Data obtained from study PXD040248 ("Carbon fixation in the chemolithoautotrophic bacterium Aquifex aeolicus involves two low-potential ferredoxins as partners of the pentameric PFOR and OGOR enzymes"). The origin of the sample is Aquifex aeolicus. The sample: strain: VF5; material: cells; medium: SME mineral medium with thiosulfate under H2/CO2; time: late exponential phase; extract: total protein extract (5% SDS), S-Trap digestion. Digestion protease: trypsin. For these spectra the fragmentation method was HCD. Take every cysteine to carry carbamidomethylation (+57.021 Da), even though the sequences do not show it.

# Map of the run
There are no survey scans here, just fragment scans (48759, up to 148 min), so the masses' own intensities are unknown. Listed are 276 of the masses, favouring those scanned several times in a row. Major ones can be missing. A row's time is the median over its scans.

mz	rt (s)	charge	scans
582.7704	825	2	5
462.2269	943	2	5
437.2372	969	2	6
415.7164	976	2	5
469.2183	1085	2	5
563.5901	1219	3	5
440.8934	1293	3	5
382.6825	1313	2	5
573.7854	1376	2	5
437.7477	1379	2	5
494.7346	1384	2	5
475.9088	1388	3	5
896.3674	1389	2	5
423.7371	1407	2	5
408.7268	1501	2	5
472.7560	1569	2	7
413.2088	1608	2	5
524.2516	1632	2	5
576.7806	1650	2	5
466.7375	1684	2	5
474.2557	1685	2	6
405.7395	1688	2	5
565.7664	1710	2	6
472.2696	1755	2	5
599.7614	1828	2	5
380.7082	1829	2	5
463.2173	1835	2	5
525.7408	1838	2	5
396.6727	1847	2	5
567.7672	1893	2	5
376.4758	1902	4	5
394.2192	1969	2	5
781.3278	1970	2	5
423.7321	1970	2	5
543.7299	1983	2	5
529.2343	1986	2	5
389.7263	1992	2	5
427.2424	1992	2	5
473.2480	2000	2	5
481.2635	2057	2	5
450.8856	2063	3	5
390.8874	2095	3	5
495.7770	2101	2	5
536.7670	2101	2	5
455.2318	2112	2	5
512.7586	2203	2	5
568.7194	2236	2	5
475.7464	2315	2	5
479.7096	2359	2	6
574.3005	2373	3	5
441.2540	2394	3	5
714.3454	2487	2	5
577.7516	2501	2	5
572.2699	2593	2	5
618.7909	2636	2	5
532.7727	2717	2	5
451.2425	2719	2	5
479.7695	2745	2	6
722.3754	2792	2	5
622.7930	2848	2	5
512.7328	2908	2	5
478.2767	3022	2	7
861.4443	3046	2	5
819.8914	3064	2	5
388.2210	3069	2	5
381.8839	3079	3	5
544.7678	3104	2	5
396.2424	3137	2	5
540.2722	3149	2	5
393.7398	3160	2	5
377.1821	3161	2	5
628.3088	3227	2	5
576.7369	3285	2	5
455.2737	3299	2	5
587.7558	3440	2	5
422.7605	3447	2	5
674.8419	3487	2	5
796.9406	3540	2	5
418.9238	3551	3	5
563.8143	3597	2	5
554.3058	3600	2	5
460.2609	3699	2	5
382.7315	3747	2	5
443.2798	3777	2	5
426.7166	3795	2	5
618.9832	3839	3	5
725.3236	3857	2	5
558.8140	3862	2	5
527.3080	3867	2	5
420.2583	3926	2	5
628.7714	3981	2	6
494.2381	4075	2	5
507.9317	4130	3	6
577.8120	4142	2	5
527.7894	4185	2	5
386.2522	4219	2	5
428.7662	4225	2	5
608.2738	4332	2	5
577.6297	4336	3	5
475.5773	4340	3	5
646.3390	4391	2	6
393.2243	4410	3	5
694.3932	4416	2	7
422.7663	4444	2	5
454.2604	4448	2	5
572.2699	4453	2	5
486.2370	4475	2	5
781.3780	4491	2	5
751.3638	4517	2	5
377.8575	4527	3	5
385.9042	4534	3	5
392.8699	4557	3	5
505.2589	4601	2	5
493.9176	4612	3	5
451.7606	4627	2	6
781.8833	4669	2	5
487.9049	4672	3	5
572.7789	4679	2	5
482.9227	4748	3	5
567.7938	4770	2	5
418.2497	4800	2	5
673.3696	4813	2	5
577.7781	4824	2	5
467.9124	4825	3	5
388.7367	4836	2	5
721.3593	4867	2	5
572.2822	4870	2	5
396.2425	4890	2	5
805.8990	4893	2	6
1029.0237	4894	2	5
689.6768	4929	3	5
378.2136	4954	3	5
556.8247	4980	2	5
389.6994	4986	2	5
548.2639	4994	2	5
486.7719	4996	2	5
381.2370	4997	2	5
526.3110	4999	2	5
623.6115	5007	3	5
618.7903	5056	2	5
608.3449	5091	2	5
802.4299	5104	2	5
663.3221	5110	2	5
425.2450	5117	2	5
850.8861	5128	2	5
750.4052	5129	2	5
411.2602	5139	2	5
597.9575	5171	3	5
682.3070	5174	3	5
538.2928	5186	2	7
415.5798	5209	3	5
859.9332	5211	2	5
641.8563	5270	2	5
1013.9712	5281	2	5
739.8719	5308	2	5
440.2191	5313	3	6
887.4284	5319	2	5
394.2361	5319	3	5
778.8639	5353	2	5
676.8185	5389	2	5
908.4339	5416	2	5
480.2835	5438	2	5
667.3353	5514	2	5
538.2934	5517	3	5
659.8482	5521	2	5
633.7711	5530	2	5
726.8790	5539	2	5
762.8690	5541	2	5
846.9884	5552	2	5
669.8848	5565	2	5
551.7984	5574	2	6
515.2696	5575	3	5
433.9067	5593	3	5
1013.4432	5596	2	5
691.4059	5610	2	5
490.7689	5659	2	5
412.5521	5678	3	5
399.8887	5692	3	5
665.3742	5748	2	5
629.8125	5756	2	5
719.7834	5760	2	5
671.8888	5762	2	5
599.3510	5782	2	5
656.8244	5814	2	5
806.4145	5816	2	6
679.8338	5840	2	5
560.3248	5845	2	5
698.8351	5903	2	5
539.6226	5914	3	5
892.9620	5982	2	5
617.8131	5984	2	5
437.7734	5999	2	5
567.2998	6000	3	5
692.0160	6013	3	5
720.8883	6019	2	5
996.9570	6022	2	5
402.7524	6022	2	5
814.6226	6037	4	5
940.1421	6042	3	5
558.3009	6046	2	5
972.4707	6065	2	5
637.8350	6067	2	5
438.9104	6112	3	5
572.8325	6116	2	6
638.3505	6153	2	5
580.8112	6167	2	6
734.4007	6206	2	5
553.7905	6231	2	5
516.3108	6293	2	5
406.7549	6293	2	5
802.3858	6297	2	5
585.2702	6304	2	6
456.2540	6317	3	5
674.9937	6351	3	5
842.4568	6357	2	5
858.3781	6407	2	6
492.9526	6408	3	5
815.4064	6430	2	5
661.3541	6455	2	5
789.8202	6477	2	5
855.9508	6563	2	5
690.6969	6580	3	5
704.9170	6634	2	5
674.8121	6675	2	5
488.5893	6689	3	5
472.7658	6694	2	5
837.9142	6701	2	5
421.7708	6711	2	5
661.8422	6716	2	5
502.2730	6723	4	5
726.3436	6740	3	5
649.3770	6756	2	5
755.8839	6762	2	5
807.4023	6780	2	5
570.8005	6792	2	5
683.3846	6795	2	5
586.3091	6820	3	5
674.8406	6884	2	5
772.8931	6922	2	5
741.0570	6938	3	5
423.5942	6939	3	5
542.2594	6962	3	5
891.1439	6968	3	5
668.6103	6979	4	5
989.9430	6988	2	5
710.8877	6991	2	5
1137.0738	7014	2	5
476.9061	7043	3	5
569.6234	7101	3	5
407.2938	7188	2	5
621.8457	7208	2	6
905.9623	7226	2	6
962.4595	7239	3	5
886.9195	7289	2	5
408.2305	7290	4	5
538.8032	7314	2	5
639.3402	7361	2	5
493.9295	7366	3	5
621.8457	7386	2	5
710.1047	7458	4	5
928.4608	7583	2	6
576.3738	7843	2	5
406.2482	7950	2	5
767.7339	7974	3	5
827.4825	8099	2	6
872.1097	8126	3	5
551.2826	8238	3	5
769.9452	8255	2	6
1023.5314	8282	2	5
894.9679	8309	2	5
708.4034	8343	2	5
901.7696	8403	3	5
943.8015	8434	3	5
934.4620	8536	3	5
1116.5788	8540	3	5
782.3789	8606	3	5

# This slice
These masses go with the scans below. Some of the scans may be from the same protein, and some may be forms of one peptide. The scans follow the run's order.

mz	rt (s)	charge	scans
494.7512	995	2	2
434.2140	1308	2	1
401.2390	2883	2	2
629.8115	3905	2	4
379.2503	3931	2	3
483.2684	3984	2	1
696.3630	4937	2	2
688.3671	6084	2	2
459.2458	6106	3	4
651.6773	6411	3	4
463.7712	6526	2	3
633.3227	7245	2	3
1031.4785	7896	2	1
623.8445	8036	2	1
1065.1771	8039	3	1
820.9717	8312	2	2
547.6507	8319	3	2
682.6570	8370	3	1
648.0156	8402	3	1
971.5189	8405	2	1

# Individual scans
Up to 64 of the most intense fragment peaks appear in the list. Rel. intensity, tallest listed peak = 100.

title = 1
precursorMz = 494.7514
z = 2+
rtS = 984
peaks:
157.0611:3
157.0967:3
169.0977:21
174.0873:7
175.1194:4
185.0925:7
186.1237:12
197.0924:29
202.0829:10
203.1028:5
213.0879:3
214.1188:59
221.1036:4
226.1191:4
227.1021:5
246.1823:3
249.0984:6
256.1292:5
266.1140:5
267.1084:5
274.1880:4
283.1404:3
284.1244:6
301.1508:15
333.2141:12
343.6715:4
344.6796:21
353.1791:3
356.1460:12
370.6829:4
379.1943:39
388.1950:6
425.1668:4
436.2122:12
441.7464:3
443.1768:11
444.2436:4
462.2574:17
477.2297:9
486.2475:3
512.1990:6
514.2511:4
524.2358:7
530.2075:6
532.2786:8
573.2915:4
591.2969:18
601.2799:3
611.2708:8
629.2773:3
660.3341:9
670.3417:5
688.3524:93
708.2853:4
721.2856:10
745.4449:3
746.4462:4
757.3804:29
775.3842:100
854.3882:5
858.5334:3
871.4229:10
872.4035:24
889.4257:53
Peaks accounted for: y2 at 246.1823, y3 at 333.2141, y4 at 462.2574, y5 at 591.2969, y6 at 688.3524, y6++ at 344.6796, y7 at 775.3842, y7++ at 388.1950, y8 at 889.4257, b2 at 214.1188, b3 at 301.1508, y4-H2O at 444.2436, y5-H2O at 573.2915, y6-H2O at 670.3417, y7-H2O at 757.3804, y7-H2O++ at 379.1943, y8-H2O at 871.4229, y8-NH3 at 872.4035, y8-H2O++ at 436.2122, b2-NH3 at 197.0924, b3-H2O at 283.1404, b3-NH3 at 284.1244, a2 at 186.1237, internal-SP-CO at 157.0967, internal-NS-CO at 174.0873, internal-SP at 185.0925, internal-NS at 202.0829, internal-PE at 227.1021, internal-PEE at 356.1460, internal-SPEE at 443.1768
Best match: VNSPEESVK
Estimated probability: 99%

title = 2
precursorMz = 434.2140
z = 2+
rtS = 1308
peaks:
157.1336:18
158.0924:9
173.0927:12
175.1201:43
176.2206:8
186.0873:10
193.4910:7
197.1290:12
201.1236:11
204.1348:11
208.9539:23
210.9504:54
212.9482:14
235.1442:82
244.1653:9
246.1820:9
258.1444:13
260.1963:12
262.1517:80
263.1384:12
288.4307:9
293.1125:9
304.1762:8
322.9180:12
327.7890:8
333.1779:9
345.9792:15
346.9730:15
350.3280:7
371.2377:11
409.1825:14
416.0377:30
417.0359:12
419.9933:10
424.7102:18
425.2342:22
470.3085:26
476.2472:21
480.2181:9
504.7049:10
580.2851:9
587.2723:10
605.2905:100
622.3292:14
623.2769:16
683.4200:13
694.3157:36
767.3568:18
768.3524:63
Peaks accounted for: y1 at 175.1201, y2 at 262.1517, y4 at 476.2472, y5 at 605.2905, y6 at 768.3524, b2 at 263.1384, y1-NH3 at 158.0924, a2 at 235.1442, internal-YE at 293.1125
Best match: VYEVDSR
Estimated probability: 99%

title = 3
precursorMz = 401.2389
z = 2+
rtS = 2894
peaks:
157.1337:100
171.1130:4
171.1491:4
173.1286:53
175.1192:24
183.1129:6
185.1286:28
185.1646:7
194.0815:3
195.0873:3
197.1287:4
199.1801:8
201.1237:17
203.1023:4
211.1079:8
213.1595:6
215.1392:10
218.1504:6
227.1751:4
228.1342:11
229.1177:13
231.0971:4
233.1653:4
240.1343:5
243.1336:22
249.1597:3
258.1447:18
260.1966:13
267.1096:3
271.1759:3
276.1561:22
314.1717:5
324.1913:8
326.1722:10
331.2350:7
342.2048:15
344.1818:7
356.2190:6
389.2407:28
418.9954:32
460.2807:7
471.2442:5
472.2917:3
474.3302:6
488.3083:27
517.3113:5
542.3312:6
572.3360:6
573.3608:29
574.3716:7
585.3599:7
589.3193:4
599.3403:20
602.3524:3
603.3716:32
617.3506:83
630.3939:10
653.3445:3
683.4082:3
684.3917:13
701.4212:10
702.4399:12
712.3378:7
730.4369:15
Peaks accounted for: y2 at 276.1561, y3 at 389.2407, y4 at 488.3083, y5 at 617.3506, y6 at 730.4369, b2 at 185.1286, b3 at 314.1717, y2-H2O at 258.1447, y5-H2O at 599.3403, a2 at 157.1337, internal-VL-CO at 185.1646, internal-EV-CO at 201.1237, internal-EV-H2O at 211.1079, internal-VL at 213.1595, internal-LE-CO at 215.1392, internal-EV at 229.1177, internal-LE at 243.1336, internal-LEV-H2O at 324.1913, internal-LEV at 342.2048, internal-EVLE at 471.2442
Best match: ALEVLEK
Estimated probability: 99%

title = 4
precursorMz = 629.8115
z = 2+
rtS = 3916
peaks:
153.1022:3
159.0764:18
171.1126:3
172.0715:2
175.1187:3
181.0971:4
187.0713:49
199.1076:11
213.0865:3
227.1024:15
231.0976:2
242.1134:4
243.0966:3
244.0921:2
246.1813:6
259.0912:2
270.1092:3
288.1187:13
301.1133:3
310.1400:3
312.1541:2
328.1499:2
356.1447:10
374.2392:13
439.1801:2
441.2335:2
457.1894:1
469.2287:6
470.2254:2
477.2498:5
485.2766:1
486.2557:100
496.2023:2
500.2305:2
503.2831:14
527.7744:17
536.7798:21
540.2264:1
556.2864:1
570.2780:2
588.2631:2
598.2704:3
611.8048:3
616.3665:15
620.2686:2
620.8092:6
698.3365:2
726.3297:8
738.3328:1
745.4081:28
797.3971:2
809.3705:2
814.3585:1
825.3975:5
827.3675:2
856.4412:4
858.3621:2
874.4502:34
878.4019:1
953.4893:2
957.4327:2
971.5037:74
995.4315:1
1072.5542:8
Peaks accounted for: y2 at 246.1813, y4 at 374.2392, y5 at 503.2831, y6 at 616.3665, y7 at 745.4081, y8 at 874.4502, y9 at 971.5037, y9++ at 486.2557, y10 at 1072.5542, y10++ at 536.7798, b2 at 187.0713, b3 at 288.1187, y5-H2O at 485.2766, y8-H2O at 856.4412, y9-H2O at 953.4893, y9-H2O++ at 477.2498, y10-H2O++ at 527.7744, b3-H2O at 270.1092, b5-H2O at 496.2023, b7-H2O at 738.3328, b10-H2O at 995.4315, a2 at 159.0764, p-H2O++ at 620.8092, internal-AV at 171.1126, internal-TP-H2O at 181.0971, internal-TP at 199.1076, internal-ET-H2O at 213.0865, internal-PE at 227.1024, internal-ET at 231.0976, internal-EE at 259.0912, internal-ETP-H2O at 310.1400, internal-ETP at 328.1499, internal-PEE at 356.1447, internal-ETPE at 457.1894, internal-PEEI at 469.2287, internal-PEEIE at 598.2704
Best match: GETPEEIEGAVK
Estimated probability: 99%

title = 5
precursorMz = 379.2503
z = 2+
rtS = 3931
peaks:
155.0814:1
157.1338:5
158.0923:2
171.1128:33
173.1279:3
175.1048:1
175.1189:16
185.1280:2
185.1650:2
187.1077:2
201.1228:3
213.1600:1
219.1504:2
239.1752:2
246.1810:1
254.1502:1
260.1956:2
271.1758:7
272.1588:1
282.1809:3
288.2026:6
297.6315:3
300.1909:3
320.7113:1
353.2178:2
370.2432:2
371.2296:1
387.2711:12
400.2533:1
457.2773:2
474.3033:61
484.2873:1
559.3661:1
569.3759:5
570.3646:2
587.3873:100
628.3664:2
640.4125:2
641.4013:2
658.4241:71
Peaks accounted for: y1 at 175.1189, y2 at 288.2026, y3 at 387.2711, y4 at 474.3033, y5 at 587.3873, y6 at 658.4241, b2 at 171.1128, b4 at 371.2296, y1-NH3 at 158.0923, y2-NH3 at 271.1758, y4-NH3 at 457.2773, y5-H2O at 569.3759, y5-NH3 at 570.3646, y6-H2O at 640.4125, y6-NH3 at 641.4013, y6-H2O++ at 320.7113, b4-H2O at 353.2178, p-H2O++ at 370.2432, internal-AL-CO at 157.1338, internal-LS-CO at 173.1279, internal-AL at 185.1280, internal-VL-CO at 185.1650, internal-SV at 187.1077, internal-LS at 201.1228, internal-VL at 213.1600, internal-ALS-H2O at 254.1502, internal-ALS at 272.1588, internal-LSV-H2O at 282.1809, internal-LSV at 300.1909
Best match: VALSVLR
Estimated probability: 99%

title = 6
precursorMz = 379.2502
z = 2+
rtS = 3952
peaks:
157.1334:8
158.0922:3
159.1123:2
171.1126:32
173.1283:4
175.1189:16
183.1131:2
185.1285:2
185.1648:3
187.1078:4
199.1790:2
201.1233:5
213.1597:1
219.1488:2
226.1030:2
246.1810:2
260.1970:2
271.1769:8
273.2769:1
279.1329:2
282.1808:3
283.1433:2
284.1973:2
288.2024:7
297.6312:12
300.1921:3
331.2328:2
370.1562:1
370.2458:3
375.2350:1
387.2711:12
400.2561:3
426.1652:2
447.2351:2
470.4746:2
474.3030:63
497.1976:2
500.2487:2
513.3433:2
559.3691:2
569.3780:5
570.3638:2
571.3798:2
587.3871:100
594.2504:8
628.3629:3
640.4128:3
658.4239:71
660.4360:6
Same precursor as scan 5 and at about the same time. Recurring here: scan 5's b2, y1, y2, y3, y4, y5 and y6.
Peaks accounted for: y1 at 175.1189, y2 at 288.2024, y3 at 387.2711, y4 at 474.3030, y5 at 587.3871, y6 at 658.4239, b2 at 171.1126, b3 at 284.1973, y1-NH3 at 158.0922, y2-NH3 at 271.1769, y5-H2O at 569.3780, y5-NH3 at 570.3638, y6-H2O at 640.4128, p-H2O++ at 370.2458, internal-AL-CO at 157.1334, internal-SV-CO at 159.1123, internal-LS-CO at 173.1283, internal-LS-H2O at 183.1131, internal-AL at 185.1285, internal-VL-CO at 185.1648, internal-SV at 187.1078, internal-LS at 201.1233, internal-VL at 213.1597, internal-LSV-H2O at 282.1808, internal-LSV at 300.1921
Best match: VALSVLR
Estimated probability: 99%

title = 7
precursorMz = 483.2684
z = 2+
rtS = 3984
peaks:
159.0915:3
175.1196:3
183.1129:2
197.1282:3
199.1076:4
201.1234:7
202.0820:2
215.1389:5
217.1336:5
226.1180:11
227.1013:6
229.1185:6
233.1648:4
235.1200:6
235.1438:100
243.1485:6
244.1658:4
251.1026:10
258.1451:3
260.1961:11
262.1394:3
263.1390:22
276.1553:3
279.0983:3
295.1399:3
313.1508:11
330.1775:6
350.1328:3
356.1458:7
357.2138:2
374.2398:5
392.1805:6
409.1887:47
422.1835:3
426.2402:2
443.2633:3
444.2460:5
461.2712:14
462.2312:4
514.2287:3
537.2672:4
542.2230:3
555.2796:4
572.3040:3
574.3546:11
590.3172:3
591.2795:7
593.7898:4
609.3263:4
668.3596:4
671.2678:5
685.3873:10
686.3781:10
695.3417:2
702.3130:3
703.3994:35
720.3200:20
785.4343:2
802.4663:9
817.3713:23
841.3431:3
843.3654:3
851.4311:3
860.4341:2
Peaks accounted for: y2 at 260.1961, y3 at 374.2398, y4 at 461.2712, y5 at 574.3546, y6 at 703.3994, y7 at 802.4663, b2 at 263.1390, b3 at 392.1805, y3-NH3 at 357.2138, y4-H2O at 443.2633, y4-NH3 at 444.2460, y6-H2O at 685.3873, y6-NH3 at 686.3781, y7-NH3 at 785.4343, a2 at 235.1438, internal-LS-H2O at 183.1129, internal-LS at 201.1234, internal-SN at 202.0820, internal-VE at 229.1185, internal-SNK at 330.1775
Best match: YVELSNKI
Estimated probability: 99%
Apparently also in the isolation window: FPEEWEK/2 at m/z 482.72, with y2 at 276.1553, y3 at 462.2312, y4 at 591.2795, y5 at 720.3200, y6 at 817.3713

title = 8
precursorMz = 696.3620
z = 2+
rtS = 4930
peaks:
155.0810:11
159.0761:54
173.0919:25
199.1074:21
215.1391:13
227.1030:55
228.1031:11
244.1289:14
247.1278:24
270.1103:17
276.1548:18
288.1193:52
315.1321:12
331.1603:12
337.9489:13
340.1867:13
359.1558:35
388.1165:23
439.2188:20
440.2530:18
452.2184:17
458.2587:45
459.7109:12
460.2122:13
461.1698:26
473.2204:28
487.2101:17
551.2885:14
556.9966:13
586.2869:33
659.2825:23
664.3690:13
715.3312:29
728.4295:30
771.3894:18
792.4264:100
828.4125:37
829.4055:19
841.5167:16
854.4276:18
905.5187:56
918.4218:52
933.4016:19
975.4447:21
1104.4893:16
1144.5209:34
Peaks accounted for: y4 at 452.2184, y5 at 551.2885, y6 at 664.3690, y8 at 792.4264, y9 at 905.5187, b2 at 173.0919, b3 at 288.1193, b4 at 359.1558, b5 at 487.2101, y8-CH4SO at 728.4295, y9-CH4SO at 841.5167, b2-H2O at 155.0810, b3-H2O at 270.1103, a4 at 331.1603, internal-DAQ at 315.1321
Best match: ATDAQIGALVM[Oxidation]GTK
Estimated probability: 99%
Apparently also in the isolation window: SAEEM[Oxidation]IEFYEK/2 at m/z 696.30, with b2 at 159.0761, y2 at 276.1548, y3 at 439.2188, y4 at 586.2869, y5 at 715.3312, y6 at 828.4125, y7 at 975.4447, y8 at 1104.4893

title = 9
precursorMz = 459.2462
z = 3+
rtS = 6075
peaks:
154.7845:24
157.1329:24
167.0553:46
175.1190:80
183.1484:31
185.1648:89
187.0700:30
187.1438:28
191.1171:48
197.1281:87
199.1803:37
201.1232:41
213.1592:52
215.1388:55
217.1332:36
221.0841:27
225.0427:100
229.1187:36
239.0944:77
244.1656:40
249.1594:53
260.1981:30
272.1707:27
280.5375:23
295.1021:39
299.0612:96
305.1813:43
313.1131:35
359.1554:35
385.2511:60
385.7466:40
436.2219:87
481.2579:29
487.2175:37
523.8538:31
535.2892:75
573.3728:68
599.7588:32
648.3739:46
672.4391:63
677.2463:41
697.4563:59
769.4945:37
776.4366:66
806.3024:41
Relative to scan 8, the neutral mass is about 15.99 Da lighter. The peaks in common include that scan's b4 and b5. Shifted by that mass: scan 8's y4 to 436.2219, y5 to 535.2892, y6 to 648.3739, y8 to 776.4366.
Peaks accounted for: y3 at 305.1813, y4 at 436.2219, y5 at 535.2892, y6 at 648.3739, y8 at 776.4366, b4 at 359.1554, b5 at 487.2175
Best match: ATDAQIGALVMGTK
Estimated probability: 99%

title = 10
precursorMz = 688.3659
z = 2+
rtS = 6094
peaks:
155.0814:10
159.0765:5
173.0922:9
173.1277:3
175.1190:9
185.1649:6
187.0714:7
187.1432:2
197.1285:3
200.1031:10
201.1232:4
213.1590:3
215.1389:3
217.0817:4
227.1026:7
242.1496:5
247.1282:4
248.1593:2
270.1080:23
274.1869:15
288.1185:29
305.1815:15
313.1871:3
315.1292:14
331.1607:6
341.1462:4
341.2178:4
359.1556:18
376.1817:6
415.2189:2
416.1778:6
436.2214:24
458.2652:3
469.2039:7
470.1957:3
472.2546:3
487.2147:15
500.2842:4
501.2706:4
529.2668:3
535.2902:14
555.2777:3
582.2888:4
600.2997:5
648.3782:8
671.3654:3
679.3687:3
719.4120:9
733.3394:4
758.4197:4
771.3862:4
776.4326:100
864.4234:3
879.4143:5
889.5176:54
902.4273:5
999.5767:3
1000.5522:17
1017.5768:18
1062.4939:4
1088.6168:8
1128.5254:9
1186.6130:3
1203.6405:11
The same neutral mass as scan 9, at another charge and at about the same time. The peaks in common include that scan's b4, b5, y3, y4, y5, y6 and y8.
Peaks accounted for: y2 at 248.1593, y3 at 305.1815, y4 at 436.2214, y5 at 535.2902, y6 at 648.3782, y7 at 719.4120, y8 at 776.4326, y9 at 889.5176, y10 at 1017.5768, y11 at 1088.6168, y12 at 1203.6405, b2 at 173.0922, b3 at 288.1185, b4 at 359.1556, b5 at 487.2147, b6 at 600.2997, y8-H2O at 758.4197, y10-NH3 at 1000.5522, y10-H2O++ at 500.2842, y12-NH3 at 1186.6130, b2-H2O at 155.0814, b3-H2O at 270.1080, b4-H2O at 341.1462, b5-H2O at 469.2039, b6-H2O at 582.2888, a4 at 331.1607, internal-GT at 159.0765, internal-LV-CO at 185.1649, internal-DA at 187.0714, internal-AQ at 200.1031, internal-LV at 213.1590, internal-TD at 217.0817, internal-QI at 242.1496, internal-AQI at 313.1871, internal-DAQ at 315.1292, internal-GALV at 341.2178, internal-TDAQ at 416.1778
Best match: ATDAQIGALVMGTK
Estimated probability: 99%

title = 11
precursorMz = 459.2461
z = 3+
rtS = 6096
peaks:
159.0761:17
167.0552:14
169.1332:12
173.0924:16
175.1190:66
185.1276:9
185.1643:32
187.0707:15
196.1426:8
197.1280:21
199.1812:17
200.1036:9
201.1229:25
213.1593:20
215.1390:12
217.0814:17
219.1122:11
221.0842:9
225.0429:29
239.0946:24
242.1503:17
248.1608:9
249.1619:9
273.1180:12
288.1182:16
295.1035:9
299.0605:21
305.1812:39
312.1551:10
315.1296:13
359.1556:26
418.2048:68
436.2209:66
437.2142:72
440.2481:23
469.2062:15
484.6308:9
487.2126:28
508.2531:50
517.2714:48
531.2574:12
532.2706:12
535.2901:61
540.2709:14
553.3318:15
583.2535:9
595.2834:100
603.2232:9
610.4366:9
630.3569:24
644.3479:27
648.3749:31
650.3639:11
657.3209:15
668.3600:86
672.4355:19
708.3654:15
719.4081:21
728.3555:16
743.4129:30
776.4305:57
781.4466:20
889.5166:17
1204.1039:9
The same precursor as scan 9 and at about the same time. The peaks in common include scan 9's b4, b5, y3, y4, y5, y6 and y8.
Peaks accounted for: y2 at 248.1608, y3 at 305.1812, y4 at 436.2209, y5 at 535.2901, y6 at 648.3749, y7 at 719.4081, y8 at 776.4305, y9 at 889.5166, b2 at 173.0924, b3 at 288.1182, b4 at 359.1556, b5 at 487.2126, b7 at 657.3209, b8 at 728.3555, y6-H2O at 630.3569, b5-H2O at 469.2062, internal-IGA at 242.1503, internal-DAQ at 315.1296
Best match: ATDAQIGALVMGTK
Estimated probability: 99%
Apparently also in the isolation window: KPVDLDLSAFDR/3 at m/z 459.25, with y1 at 175.1190, y3 at 437.2142, b4 at 440.2481, y4 at 508.2531, b5 at 553.3318, y5 at 595.2834, b6 at 668.3600, y6 at 708.3654, b7 at 781.4466

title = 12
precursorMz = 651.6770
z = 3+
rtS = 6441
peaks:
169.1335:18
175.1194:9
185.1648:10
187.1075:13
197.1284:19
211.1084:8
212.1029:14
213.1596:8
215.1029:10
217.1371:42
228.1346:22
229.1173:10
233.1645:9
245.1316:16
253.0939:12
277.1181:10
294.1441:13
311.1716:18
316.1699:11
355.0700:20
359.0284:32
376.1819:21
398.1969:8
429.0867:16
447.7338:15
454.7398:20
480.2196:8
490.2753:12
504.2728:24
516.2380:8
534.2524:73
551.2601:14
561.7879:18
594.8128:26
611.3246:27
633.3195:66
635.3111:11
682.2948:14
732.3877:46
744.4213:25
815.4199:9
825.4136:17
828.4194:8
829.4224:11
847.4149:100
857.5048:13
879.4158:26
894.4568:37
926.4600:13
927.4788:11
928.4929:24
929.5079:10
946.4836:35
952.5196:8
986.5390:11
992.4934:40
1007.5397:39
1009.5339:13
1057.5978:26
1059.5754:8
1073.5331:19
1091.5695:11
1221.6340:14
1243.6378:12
Peaks accounted for: y4 at 376.1819, y6 at 534.2524, y7 at 633.3195, y8 at 732.3877, y9 at 847.4149, y10 at 946.4836, y11 at 1059.5754, y12++ at 594.8128, y16++ at 829.4224, y18++ at 927.4788, b2 at 197.1284, b8 at 894.4568, b8++ at 447.7338, b9 at 1007.5397, b9++ at 504.2728, b11 at 1221.6340, b11++ at 611.3246, y6-H2O at 516.2380, a2 at 169.1335, internal-LV-CO at 185.1648, internal-VD-CO at 187.1075, internal-LV at 213.1596, internal-VD at 215.1029
Best match: VPVKDPEELVDVVGTGGDK
Estimated probability: 99%

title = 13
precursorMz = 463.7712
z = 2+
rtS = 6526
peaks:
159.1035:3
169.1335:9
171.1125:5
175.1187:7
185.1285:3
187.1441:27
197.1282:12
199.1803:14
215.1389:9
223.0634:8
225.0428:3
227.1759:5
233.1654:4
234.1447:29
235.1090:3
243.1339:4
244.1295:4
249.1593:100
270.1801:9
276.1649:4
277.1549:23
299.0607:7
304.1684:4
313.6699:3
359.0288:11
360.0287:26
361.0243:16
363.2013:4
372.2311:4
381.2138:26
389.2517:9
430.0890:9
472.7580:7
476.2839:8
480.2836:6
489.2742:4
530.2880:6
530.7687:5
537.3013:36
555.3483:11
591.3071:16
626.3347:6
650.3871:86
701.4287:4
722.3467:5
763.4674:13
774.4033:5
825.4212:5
Peaks accounted for: y2 at 234.1447, y3 at 381.2138, y4 at 480.2836, y5 at 537.3013, y6 at 650.3871, y7 at 763.4674, b2 at 277.1549, y3-H2O at 363.2013, b3-H2O at 372.2311, a2 at 249.1593, internal-LG at 171.1125, internal-LL-CO at 199.1803, internal-LL at 227.1759, internal-FS at 235.1090, internal-LGV at 270.1801
Best match: YLLGVFSK
Estimated probability: 99%

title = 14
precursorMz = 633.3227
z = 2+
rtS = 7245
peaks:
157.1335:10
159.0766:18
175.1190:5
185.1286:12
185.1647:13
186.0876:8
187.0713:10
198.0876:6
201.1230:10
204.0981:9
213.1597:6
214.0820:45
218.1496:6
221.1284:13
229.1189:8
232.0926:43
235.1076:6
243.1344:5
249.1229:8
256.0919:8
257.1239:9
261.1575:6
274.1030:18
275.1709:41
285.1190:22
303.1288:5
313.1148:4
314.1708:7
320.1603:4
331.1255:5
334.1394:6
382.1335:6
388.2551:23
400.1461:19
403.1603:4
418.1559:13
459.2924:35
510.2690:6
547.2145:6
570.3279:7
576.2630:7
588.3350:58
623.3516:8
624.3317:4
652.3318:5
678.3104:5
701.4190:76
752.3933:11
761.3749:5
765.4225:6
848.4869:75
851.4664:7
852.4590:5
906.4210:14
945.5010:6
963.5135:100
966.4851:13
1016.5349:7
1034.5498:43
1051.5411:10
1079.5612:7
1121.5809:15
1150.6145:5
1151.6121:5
Peaks accounted for: y2 at 218.1496, y3 at 275.1709, y4 at 388.2551, y5 at 459.2924, y6 at 588.3350, y7 at 701.4190, y8 at 848.4869, y9 at 963.5135, y10 at 1034.5498, y11 at 1121.5809, b3 at 232.0926, b4 at 303.1288, b5 at 418.1559, b7 at 678.3104, y2-NH3 at 201.1230, y6-H2O at 570.3279, y9-H2O at 945.5010, y10-H2O at 1016.5349, b3-H2O at 214.0820, b4-H2O at 285.1190, b5-H2O at 400.1461, b6-H2O at 547.2145, a3 at 204.0981, internal-SA at 159.0766, internal-AD at 187.0713, internal-LE at 243.1344, internal-SAD-H2O at 256.0919, internal-FL at 261.1575, internal-SAD at 274.1030, internal-LEA at 314.1708, internal-GSAD at 331.1255, internal-ADF at 334.1394
Best match: SGSADFLEALGAK
Estimated probability: 99%
Apparently also in the isolation window: LALDVEIATYR/2 at m/z 632.35, with y1 at 175.1190, b2 at 185.1286, y4 at 510.2690, y5 at 623.3516, y6 at 752.3933, y7 at 851.4664, y8 at 966.4851, y10 at 1150.6145

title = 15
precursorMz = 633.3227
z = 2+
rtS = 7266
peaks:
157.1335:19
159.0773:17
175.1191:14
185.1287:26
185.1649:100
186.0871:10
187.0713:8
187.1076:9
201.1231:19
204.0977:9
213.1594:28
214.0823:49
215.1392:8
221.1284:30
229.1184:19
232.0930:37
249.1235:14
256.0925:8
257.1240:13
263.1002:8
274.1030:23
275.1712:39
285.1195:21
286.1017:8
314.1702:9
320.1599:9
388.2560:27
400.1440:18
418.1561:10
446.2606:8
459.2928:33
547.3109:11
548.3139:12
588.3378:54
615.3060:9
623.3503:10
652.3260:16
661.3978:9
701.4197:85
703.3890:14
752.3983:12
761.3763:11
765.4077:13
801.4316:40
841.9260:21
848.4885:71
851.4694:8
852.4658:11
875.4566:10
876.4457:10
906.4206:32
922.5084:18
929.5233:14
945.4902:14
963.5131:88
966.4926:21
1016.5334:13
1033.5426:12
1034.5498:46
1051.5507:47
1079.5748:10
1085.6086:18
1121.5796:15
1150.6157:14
Same precursor as scan 14 and at about the same time. The peaks in common include that scan's y4, y5, y6, y7, y8, y9, y10 and y11.
Peaks accounted for: y3 at 275.1712, y4 at 388.2560, y5 at 459.2928, y6 at 588.3378, y7 at 701.4197, y8 at 848.4885, y9 at 963.5131, y10 at 1034.5498, y11 at 1121.5796, b3 at 232.0930, b5 at 418.1561, y2-NH3 at 201.1231, y10-H2O at 1016.5334, b3-H2O at 214.0823, b4-H2O at 285.1195, b5-H2O at 400.1440, a3 at 204.0977, internal-AL-CO at 157.1335, internal-SA at 159.0773, internal-AL at 185.1287, internal-AD at 187.0713, internal-SAD-H2O at 256.0925, internal-DF at 263.1002, internal-SAD at 274.1030, internal-LEA at 314.1702
Best match: SGSADFLEALGAK
Estimated probability: 99%
Apparently also in the isolation window: LVYDYGVGVKPVMEGLR/3 at m/z 632.34, with y1 at 175.1191, b2 at 213.1594, y7 at 801.4316, y8 at 929.5233, b9 at 966.4926, y10 at 1085.6086

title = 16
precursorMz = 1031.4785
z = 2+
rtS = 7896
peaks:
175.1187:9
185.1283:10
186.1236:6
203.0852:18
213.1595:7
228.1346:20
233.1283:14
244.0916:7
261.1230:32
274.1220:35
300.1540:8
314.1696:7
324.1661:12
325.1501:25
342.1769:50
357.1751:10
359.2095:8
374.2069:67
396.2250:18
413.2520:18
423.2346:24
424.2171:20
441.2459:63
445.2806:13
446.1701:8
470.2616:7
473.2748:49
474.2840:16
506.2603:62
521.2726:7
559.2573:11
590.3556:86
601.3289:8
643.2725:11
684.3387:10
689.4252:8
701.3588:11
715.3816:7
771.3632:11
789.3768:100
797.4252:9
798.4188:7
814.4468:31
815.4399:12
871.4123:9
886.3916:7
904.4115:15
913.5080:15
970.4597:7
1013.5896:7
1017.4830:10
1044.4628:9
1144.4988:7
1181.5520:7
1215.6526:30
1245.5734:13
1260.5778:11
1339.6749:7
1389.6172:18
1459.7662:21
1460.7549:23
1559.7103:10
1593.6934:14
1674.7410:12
Peaks accounted for: y4 at 521.2726, y5 at 684.3387, y9 at 1144.4988, b2 at 185.1283, b3 at 314.1696, y10-CH4SO at 1181.5520
Best match: IAEFENLTAEEMYNLM[Oxidation]K
Estimated probability: 90%

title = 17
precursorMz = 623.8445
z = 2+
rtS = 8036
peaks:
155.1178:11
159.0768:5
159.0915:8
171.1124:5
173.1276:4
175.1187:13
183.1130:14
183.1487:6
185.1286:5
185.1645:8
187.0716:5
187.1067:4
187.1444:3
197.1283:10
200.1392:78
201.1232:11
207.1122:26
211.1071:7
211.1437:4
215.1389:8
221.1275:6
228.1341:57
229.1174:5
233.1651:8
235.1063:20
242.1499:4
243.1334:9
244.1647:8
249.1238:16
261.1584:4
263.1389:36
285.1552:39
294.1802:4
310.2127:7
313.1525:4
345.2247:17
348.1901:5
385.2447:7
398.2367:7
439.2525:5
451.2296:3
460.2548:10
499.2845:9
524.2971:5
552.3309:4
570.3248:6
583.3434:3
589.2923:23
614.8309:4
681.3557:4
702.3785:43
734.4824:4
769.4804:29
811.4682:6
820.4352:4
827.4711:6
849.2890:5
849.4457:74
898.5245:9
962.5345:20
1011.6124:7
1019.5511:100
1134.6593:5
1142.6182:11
Peaks accounted for: y1 at 175.1187, y3 at 345.2247, y4 at 460.2548, y5 at 589.2923, y6 at 702.3785, y7 at 849.4457, y8 at 962.5345, y9 at 1019.5511, b2 at 228.1341, b3 at 285.1552, b4 at 398.2367, b2-NH3 at 211.1071, a2 at 200.1392, p-H2O++ at 614.8309, internal-LG at 171.1124, internal-DL-CO at 201.1232, internal-IE-CO at 215.1389, internal-DL at 229.1174, internal-LF-CO at 233.1651, internal-IE at 243.1334, internal-LF at 261.1584
Best match: NLGLFIEDLGR
Estimated probability: 99%

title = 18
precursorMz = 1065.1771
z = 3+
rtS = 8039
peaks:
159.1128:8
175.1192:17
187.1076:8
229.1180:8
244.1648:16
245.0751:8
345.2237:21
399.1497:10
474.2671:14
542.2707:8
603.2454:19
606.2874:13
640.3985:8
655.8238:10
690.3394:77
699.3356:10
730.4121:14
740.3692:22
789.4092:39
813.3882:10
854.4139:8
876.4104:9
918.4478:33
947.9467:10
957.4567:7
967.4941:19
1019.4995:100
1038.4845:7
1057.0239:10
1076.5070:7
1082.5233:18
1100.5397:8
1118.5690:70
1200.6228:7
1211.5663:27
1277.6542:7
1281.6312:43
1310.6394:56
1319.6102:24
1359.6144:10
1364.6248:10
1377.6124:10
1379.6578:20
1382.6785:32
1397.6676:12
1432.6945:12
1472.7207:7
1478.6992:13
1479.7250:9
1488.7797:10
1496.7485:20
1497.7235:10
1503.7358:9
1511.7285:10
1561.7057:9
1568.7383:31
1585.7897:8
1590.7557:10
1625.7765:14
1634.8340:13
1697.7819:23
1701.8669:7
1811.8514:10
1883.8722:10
Peaks accounted for: y1 at 175.1192, y3 at 345.2237, y4 at 474.2671, y6 at 690.3394, y7 at 789.4092, y8 at 918.4478, y9 at 1019.4995, y10 at 1118.5690, y11 at 1281.6312, y12 at 1382.6785, y13 at 1511.7285, y14 at 1568.7383, y15 at 1697.7819, y17 at 1883.8722, b7 at 740.3692, b9 at 854.4139, b10 at 967.4941, b11 at 1082.5233, b12 at 1211.5663, b12++ at 606.2874, b13 at 1310.6394, b13++ at 655.8238, b14 at 1397.6676, b14++ at 699.3356, b15 at 1496.7485, b16 at 1625.7765, b16++ at 813.3882, b18 at 1811.8514, b20++ at 1038.4845, b14-H2O at 1379.6578, b19-H2O++ at 947.9467, internal-VS-CO at 159.1128, internal-VS at 187.1076, internal-ID at 229.1180, internal-DE at 245.0751
Best match: AFVVHGEGGIDEVSVEGETYVTEVSEEGIR
Estimated probability: 99%

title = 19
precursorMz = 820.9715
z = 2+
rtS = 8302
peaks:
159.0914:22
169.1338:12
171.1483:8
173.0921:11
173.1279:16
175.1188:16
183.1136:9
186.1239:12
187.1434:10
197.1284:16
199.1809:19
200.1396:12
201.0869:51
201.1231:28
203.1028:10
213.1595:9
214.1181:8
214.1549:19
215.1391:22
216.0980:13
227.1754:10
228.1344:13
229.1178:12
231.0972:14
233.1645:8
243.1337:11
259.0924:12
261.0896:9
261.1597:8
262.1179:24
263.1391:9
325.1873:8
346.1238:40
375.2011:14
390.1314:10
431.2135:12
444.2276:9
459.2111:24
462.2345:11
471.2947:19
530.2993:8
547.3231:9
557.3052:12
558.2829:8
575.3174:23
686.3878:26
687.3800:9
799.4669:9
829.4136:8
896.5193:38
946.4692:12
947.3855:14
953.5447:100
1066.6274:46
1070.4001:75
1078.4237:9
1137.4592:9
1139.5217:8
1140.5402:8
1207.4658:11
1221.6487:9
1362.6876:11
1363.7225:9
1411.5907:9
Peaks accounted for: y5 at 471.2947, y7 at 686.3878, y8 at 799.4669, y9 at 896.5193, y10 at 953.5447, y11 at 1066.6274, b2 at 201.1231, b4 at 462.2345, b5 at 575.3174, b2-H2O at 183.1136, b4-H2O at 444.2276, b5-H2O at 557.3052, a2 at 173.1279, a5 at 547.3231, internal-AGV at 228.1344, internal-PAGV at 325.1873, internal-IFN at 375.2011
Best match: SIFNLIGPLTNPAGVK
Estimated probability: 99%

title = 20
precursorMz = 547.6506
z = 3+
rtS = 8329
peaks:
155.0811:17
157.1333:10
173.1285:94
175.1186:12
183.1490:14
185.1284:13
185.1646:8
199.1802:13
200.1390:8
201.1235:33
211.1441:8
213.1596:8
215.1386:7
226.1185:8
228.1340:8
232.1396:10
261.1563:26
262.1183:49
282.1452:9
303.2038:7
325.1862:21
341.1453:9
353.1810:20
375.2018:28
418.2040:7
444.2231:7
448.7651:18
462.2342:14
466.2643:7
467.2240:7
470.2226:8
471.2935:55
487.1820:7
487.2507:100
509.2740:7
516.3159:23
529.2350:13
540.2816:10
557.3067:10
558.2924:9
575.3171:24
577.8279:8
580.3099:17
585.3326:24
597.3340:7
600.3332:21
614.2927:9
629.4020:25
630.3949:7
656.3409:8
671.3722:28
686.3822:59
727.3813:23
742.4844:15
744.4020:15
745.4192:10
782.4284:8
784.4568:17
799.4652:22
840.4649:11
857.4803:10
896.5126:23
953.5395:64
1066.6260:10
The same neutral mass as scan 19, at another charge and at about the same time. Recurring here: that scan's b4, b5, y5, y7, y8, y9, y10 and y11.
Peaks accounted for: y3 at 303.2038, y5 at 471.2935, y6 at 585.3326, y7 at 686.3822, y8 at 799.4652, y9 at 896.5126, y9++ at 448.7651, y10 at 953.5395, y11 at 1066.6260, b2 at 201.1235, b4 at 462.2342, b5 at 575.3171, b7 at 745.4192, y8-NH3 at 782.4284, b4-H2O at 444.2231, b5-H2O at 557.3067, b5-NH3 at 558.2924, b6-NH3 at 671.3722, a2 at 173.1285, internal-GP at 155.0811, internal-PL-CO at 183.1490, internal-NL-CO at 200.1390, internal-PL at 211.1441, internal-LT at 215.1386, internal-PAG at 226.1185, internal-NL at 228.1340, internal-FN at 262.1183, internal-PAGV at 325.1862, internal-IFN at 375.2018
Best match: SIFNLIGPLTNPAGVK
Estimated probability: 99%

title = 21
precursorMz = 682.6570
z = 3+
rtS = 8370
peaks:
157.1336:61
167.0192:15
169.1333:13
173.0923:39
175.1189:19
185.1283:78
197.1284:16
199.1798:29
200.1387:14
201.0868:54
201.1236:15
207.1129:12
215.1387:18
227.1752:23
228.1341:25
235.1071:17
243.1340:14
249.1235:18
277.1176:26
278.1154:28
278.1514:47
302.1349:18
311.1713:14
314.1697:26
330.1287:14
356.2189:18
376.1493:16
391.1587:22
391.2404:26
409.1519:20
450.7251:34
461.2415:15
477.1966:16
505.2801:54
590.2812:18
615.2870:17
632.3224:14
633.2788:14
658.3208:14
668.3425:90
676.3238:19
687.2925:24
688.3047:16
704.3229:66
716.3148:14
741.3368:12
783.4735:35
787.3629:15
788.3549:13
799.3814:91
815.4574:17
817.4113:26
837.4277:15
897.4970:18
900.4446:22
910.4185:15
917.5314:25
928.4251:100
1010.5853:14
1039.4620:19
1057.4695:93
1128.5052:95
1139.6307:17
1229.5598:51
Relative to scan 16, this peptide measures about 15.99 Da lighter. Shared peaks include that scan's b2 and b3. Moved by the same mass: scan 16's y4 to 505.2801, y5 to 668.3425, y9 to 1128.5052.
Peaks accounted for: y2 at 278.1514, y3 at 391.2404, y4 at 505.2801, y5 at 668.3425, y6 at 799.3814, y7 at 928.4251, y8 at 1057.4695, y9 at 1128.5052, y10 at 1229.5598, y10++ at 615.2870, b2 at 185.1283, b3 at 314.1697, b4 at 461.2415, b5 at 590.2812, b6 at 704.3229, b7 at 817.4113, y7-H2O at 910.4185, y8-H2O at 1039.4620, b6-NH3 at 687.2925, b8-H2O at 900.4446, a2 at 157.1336, internal-TA at 173.0923, internal-LT-H2O at 197.1284, internal-NL-CO at 200.1387, internal-AE at 201.0868, internal-LT at 215.1387, internal-NL at 228.1341, internal-EF-CO at 249.1235, internal-EF at 277.1176, internal-YN at 278.1154, internal-TAE at 302.1349, internal-AEE at 330.1287, internal-FEN at 391.1587, internal-MYN at 409.1519, internal-AEFE at 477.1966
Best match: IAEFENLTAEEMYNLMK
Estimated probability: 99%

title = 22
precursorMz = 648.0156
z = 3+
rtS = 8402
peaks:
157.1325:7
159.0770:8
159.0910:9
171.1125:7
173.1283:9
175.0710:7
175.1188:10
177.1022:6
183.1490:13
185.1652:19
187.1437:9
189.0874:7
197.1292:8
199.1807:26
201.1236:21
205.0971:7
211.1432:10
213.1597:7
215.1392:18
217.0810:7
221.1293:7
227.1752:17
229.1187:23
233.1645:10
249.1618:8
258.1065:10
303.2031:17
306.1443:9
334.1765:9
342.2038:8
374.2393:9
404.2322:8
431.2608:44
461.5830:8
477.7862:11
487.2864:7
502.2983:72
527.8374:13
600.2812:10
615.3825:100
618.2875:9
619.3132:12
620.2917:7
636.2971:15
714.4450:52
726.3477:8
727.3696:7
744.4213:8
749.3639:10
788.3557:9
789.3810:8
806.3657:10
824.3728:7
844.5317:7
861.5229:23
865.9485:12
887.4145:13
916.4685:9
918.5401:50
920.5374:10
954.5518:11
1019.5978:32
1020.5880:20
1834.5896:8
Peaks accounted for: y3 at 303.2031, y4 at 374.2393, y5 at 431.2608, y6 at 502.2983, y7 at 615.3825, y8 at 714.4450, y9 at 861.5229, y10 at 918.5401, b2 at 175.0710, b6 at 636.2971, b8 at 824.3728, b3-H2O at 258.1065, b6-H2O at 618.2875, b8-H2O at 806.3657, internal-TG at 159.0770, internal-TV-CO at 173.1283, internal-GF-CO at 177.1022, internal-VL-CO at 185.1652, internal-ST at 189.0874, internal-TV at 201.1236, internal-GF at 205.0971, internal-VL at 213.1597, internal-TGF at 306.1443
Best match: SSTFNVSTVTGFVLAGAGVK
Estimated probability: 99%

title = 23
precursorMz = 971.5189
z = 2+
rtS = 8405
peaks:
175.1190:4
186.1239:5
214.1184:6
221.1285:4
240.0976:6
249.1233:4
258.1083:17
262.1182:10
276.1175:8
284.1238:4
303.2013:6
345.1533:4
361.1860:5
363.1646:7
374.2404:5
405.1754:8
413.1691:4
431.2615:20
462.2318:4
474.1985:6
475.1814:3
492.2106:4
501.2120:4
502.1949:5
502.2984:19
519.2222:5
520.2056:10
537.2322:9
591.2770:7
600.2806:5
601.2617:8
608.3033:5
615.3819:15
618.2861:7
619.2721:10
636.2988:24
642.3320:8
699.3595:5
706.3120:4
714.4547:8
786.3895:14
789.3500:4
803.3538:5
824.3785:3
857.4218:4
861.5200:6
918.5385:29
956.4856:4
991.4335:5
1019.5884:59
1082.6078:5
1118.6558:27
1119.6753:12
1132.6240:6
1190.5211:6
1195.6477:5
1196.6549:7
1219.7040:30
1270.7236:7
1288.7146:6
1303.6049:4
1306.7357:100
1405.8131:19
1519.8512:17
Same neutral mass as scan 22, in a different charge state and at about the same time. Shared peaks include that scan's y3, y4, y5, y6, y7, y8, y9 and y10.
Peaks accounted for: y3 at 303.2013, y4 at 374.2404, y5 at 431.2615, y6 at 502.2984, y7 at 615.3819, y8 at 714.4547, y9 at 861.5200, y10 at 918.5385, y11 at 1019.5884, y12 at 1118.6558, y13 at 1219.7040, y14 at 1306.7357, y15 at 1405.8131, y16 at 1519.8512, b3 at 276.1175, b5 at 537.2322, b6 at 636.2988, b8 at 824.3785, y14-H2O at 1288.7146, b3-H2O at 258.1083, b4-H2O at 405.1754, b5-H2O at 519.2222, b5-NH3 at 520.2056, b6-H2O at 618.2861, b6-NH3 at 619.2721, a6 at 608.3033, internal-NV-CO at 186.1239, internal-NV at 214.1184, internal-TF-CO at 221.1285, internal-TF at 249.1233, internal-FN at 262.1182, internal-TFN-H2O at 345.1533, internal-FNV at 361.1860, internal-TFN at 363.1646, internal-TFNV at 462.2318
Best match: SSTFNVSTVTGFVLAGAGVK
Estimated probability: 99%

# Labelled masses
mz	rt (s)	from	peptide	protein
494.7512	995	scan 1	VNSPEESVK	trpD
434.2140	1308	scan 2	VYEVDSR	aq_1453
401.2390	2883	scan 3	ALEVLEK	trpD
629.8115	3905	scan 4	GETPEEIEGAVK	trpD
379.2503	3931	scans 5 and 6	VALSVLR	trpD
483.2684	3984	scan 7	YVELSNKI	trpD
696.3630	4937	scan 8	ATDAQIGALVM[Oxidation]GTK	trpD
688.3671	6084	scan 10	ATDAQIGALVMGTK	trpD
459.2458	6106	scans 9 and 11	ATDAQIGALVMGTK	trpD
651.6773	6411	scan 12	VPVKDPEELVDVVGTGGDK	trpD
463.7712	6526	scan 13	YLLGVFSK	trpD
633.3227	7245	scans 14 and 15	SGSADFLEALGAK	trpD
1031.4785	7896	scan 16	IAEFENLTAEEMYNLM[Oxidation]K	trpD
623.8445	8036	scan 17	NLGLFIEDLGR	aq_1453
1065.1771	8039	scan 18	AFVVHGEGGIDEVSVEGETYVTEVSEEGIR	trpD
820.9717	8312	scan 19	SIFNLIGPLTNPAGVK	trpD
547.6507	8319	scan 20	SIFNLIGPLTNPAGVK	trpD
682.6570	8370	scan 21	IAEFENLTAEEMYNLMK	trpD
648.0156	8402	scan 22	SSTFNVSTVTGFVLAGAGVK	trpD
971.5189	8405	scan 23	SSTFNVSTVTGFVLAGAGVK	trpD

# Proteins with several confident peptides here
- Scans 1, 3, 4, 5, 6, 7, 8, 9, 10, 11, 12, 13, 14, 15, 16, 18, 19, 20, 21, 22 and 23: 13 peptides of Anthranilate phosphoribosyltransferase (trpD, O66576). These scans cover residues 11-27, 34-47, 50-61, 70-108, 121-133, 176-191, 193-200, 218-247, 268-283 and 326-340 of its 340 residues.
- Scans 2 and 17: 2 peptides of Uncharacterized protein aq_1453 (aq_1453, O67438). These scans cover residues 137-147 and 222-228 of its 270 residues.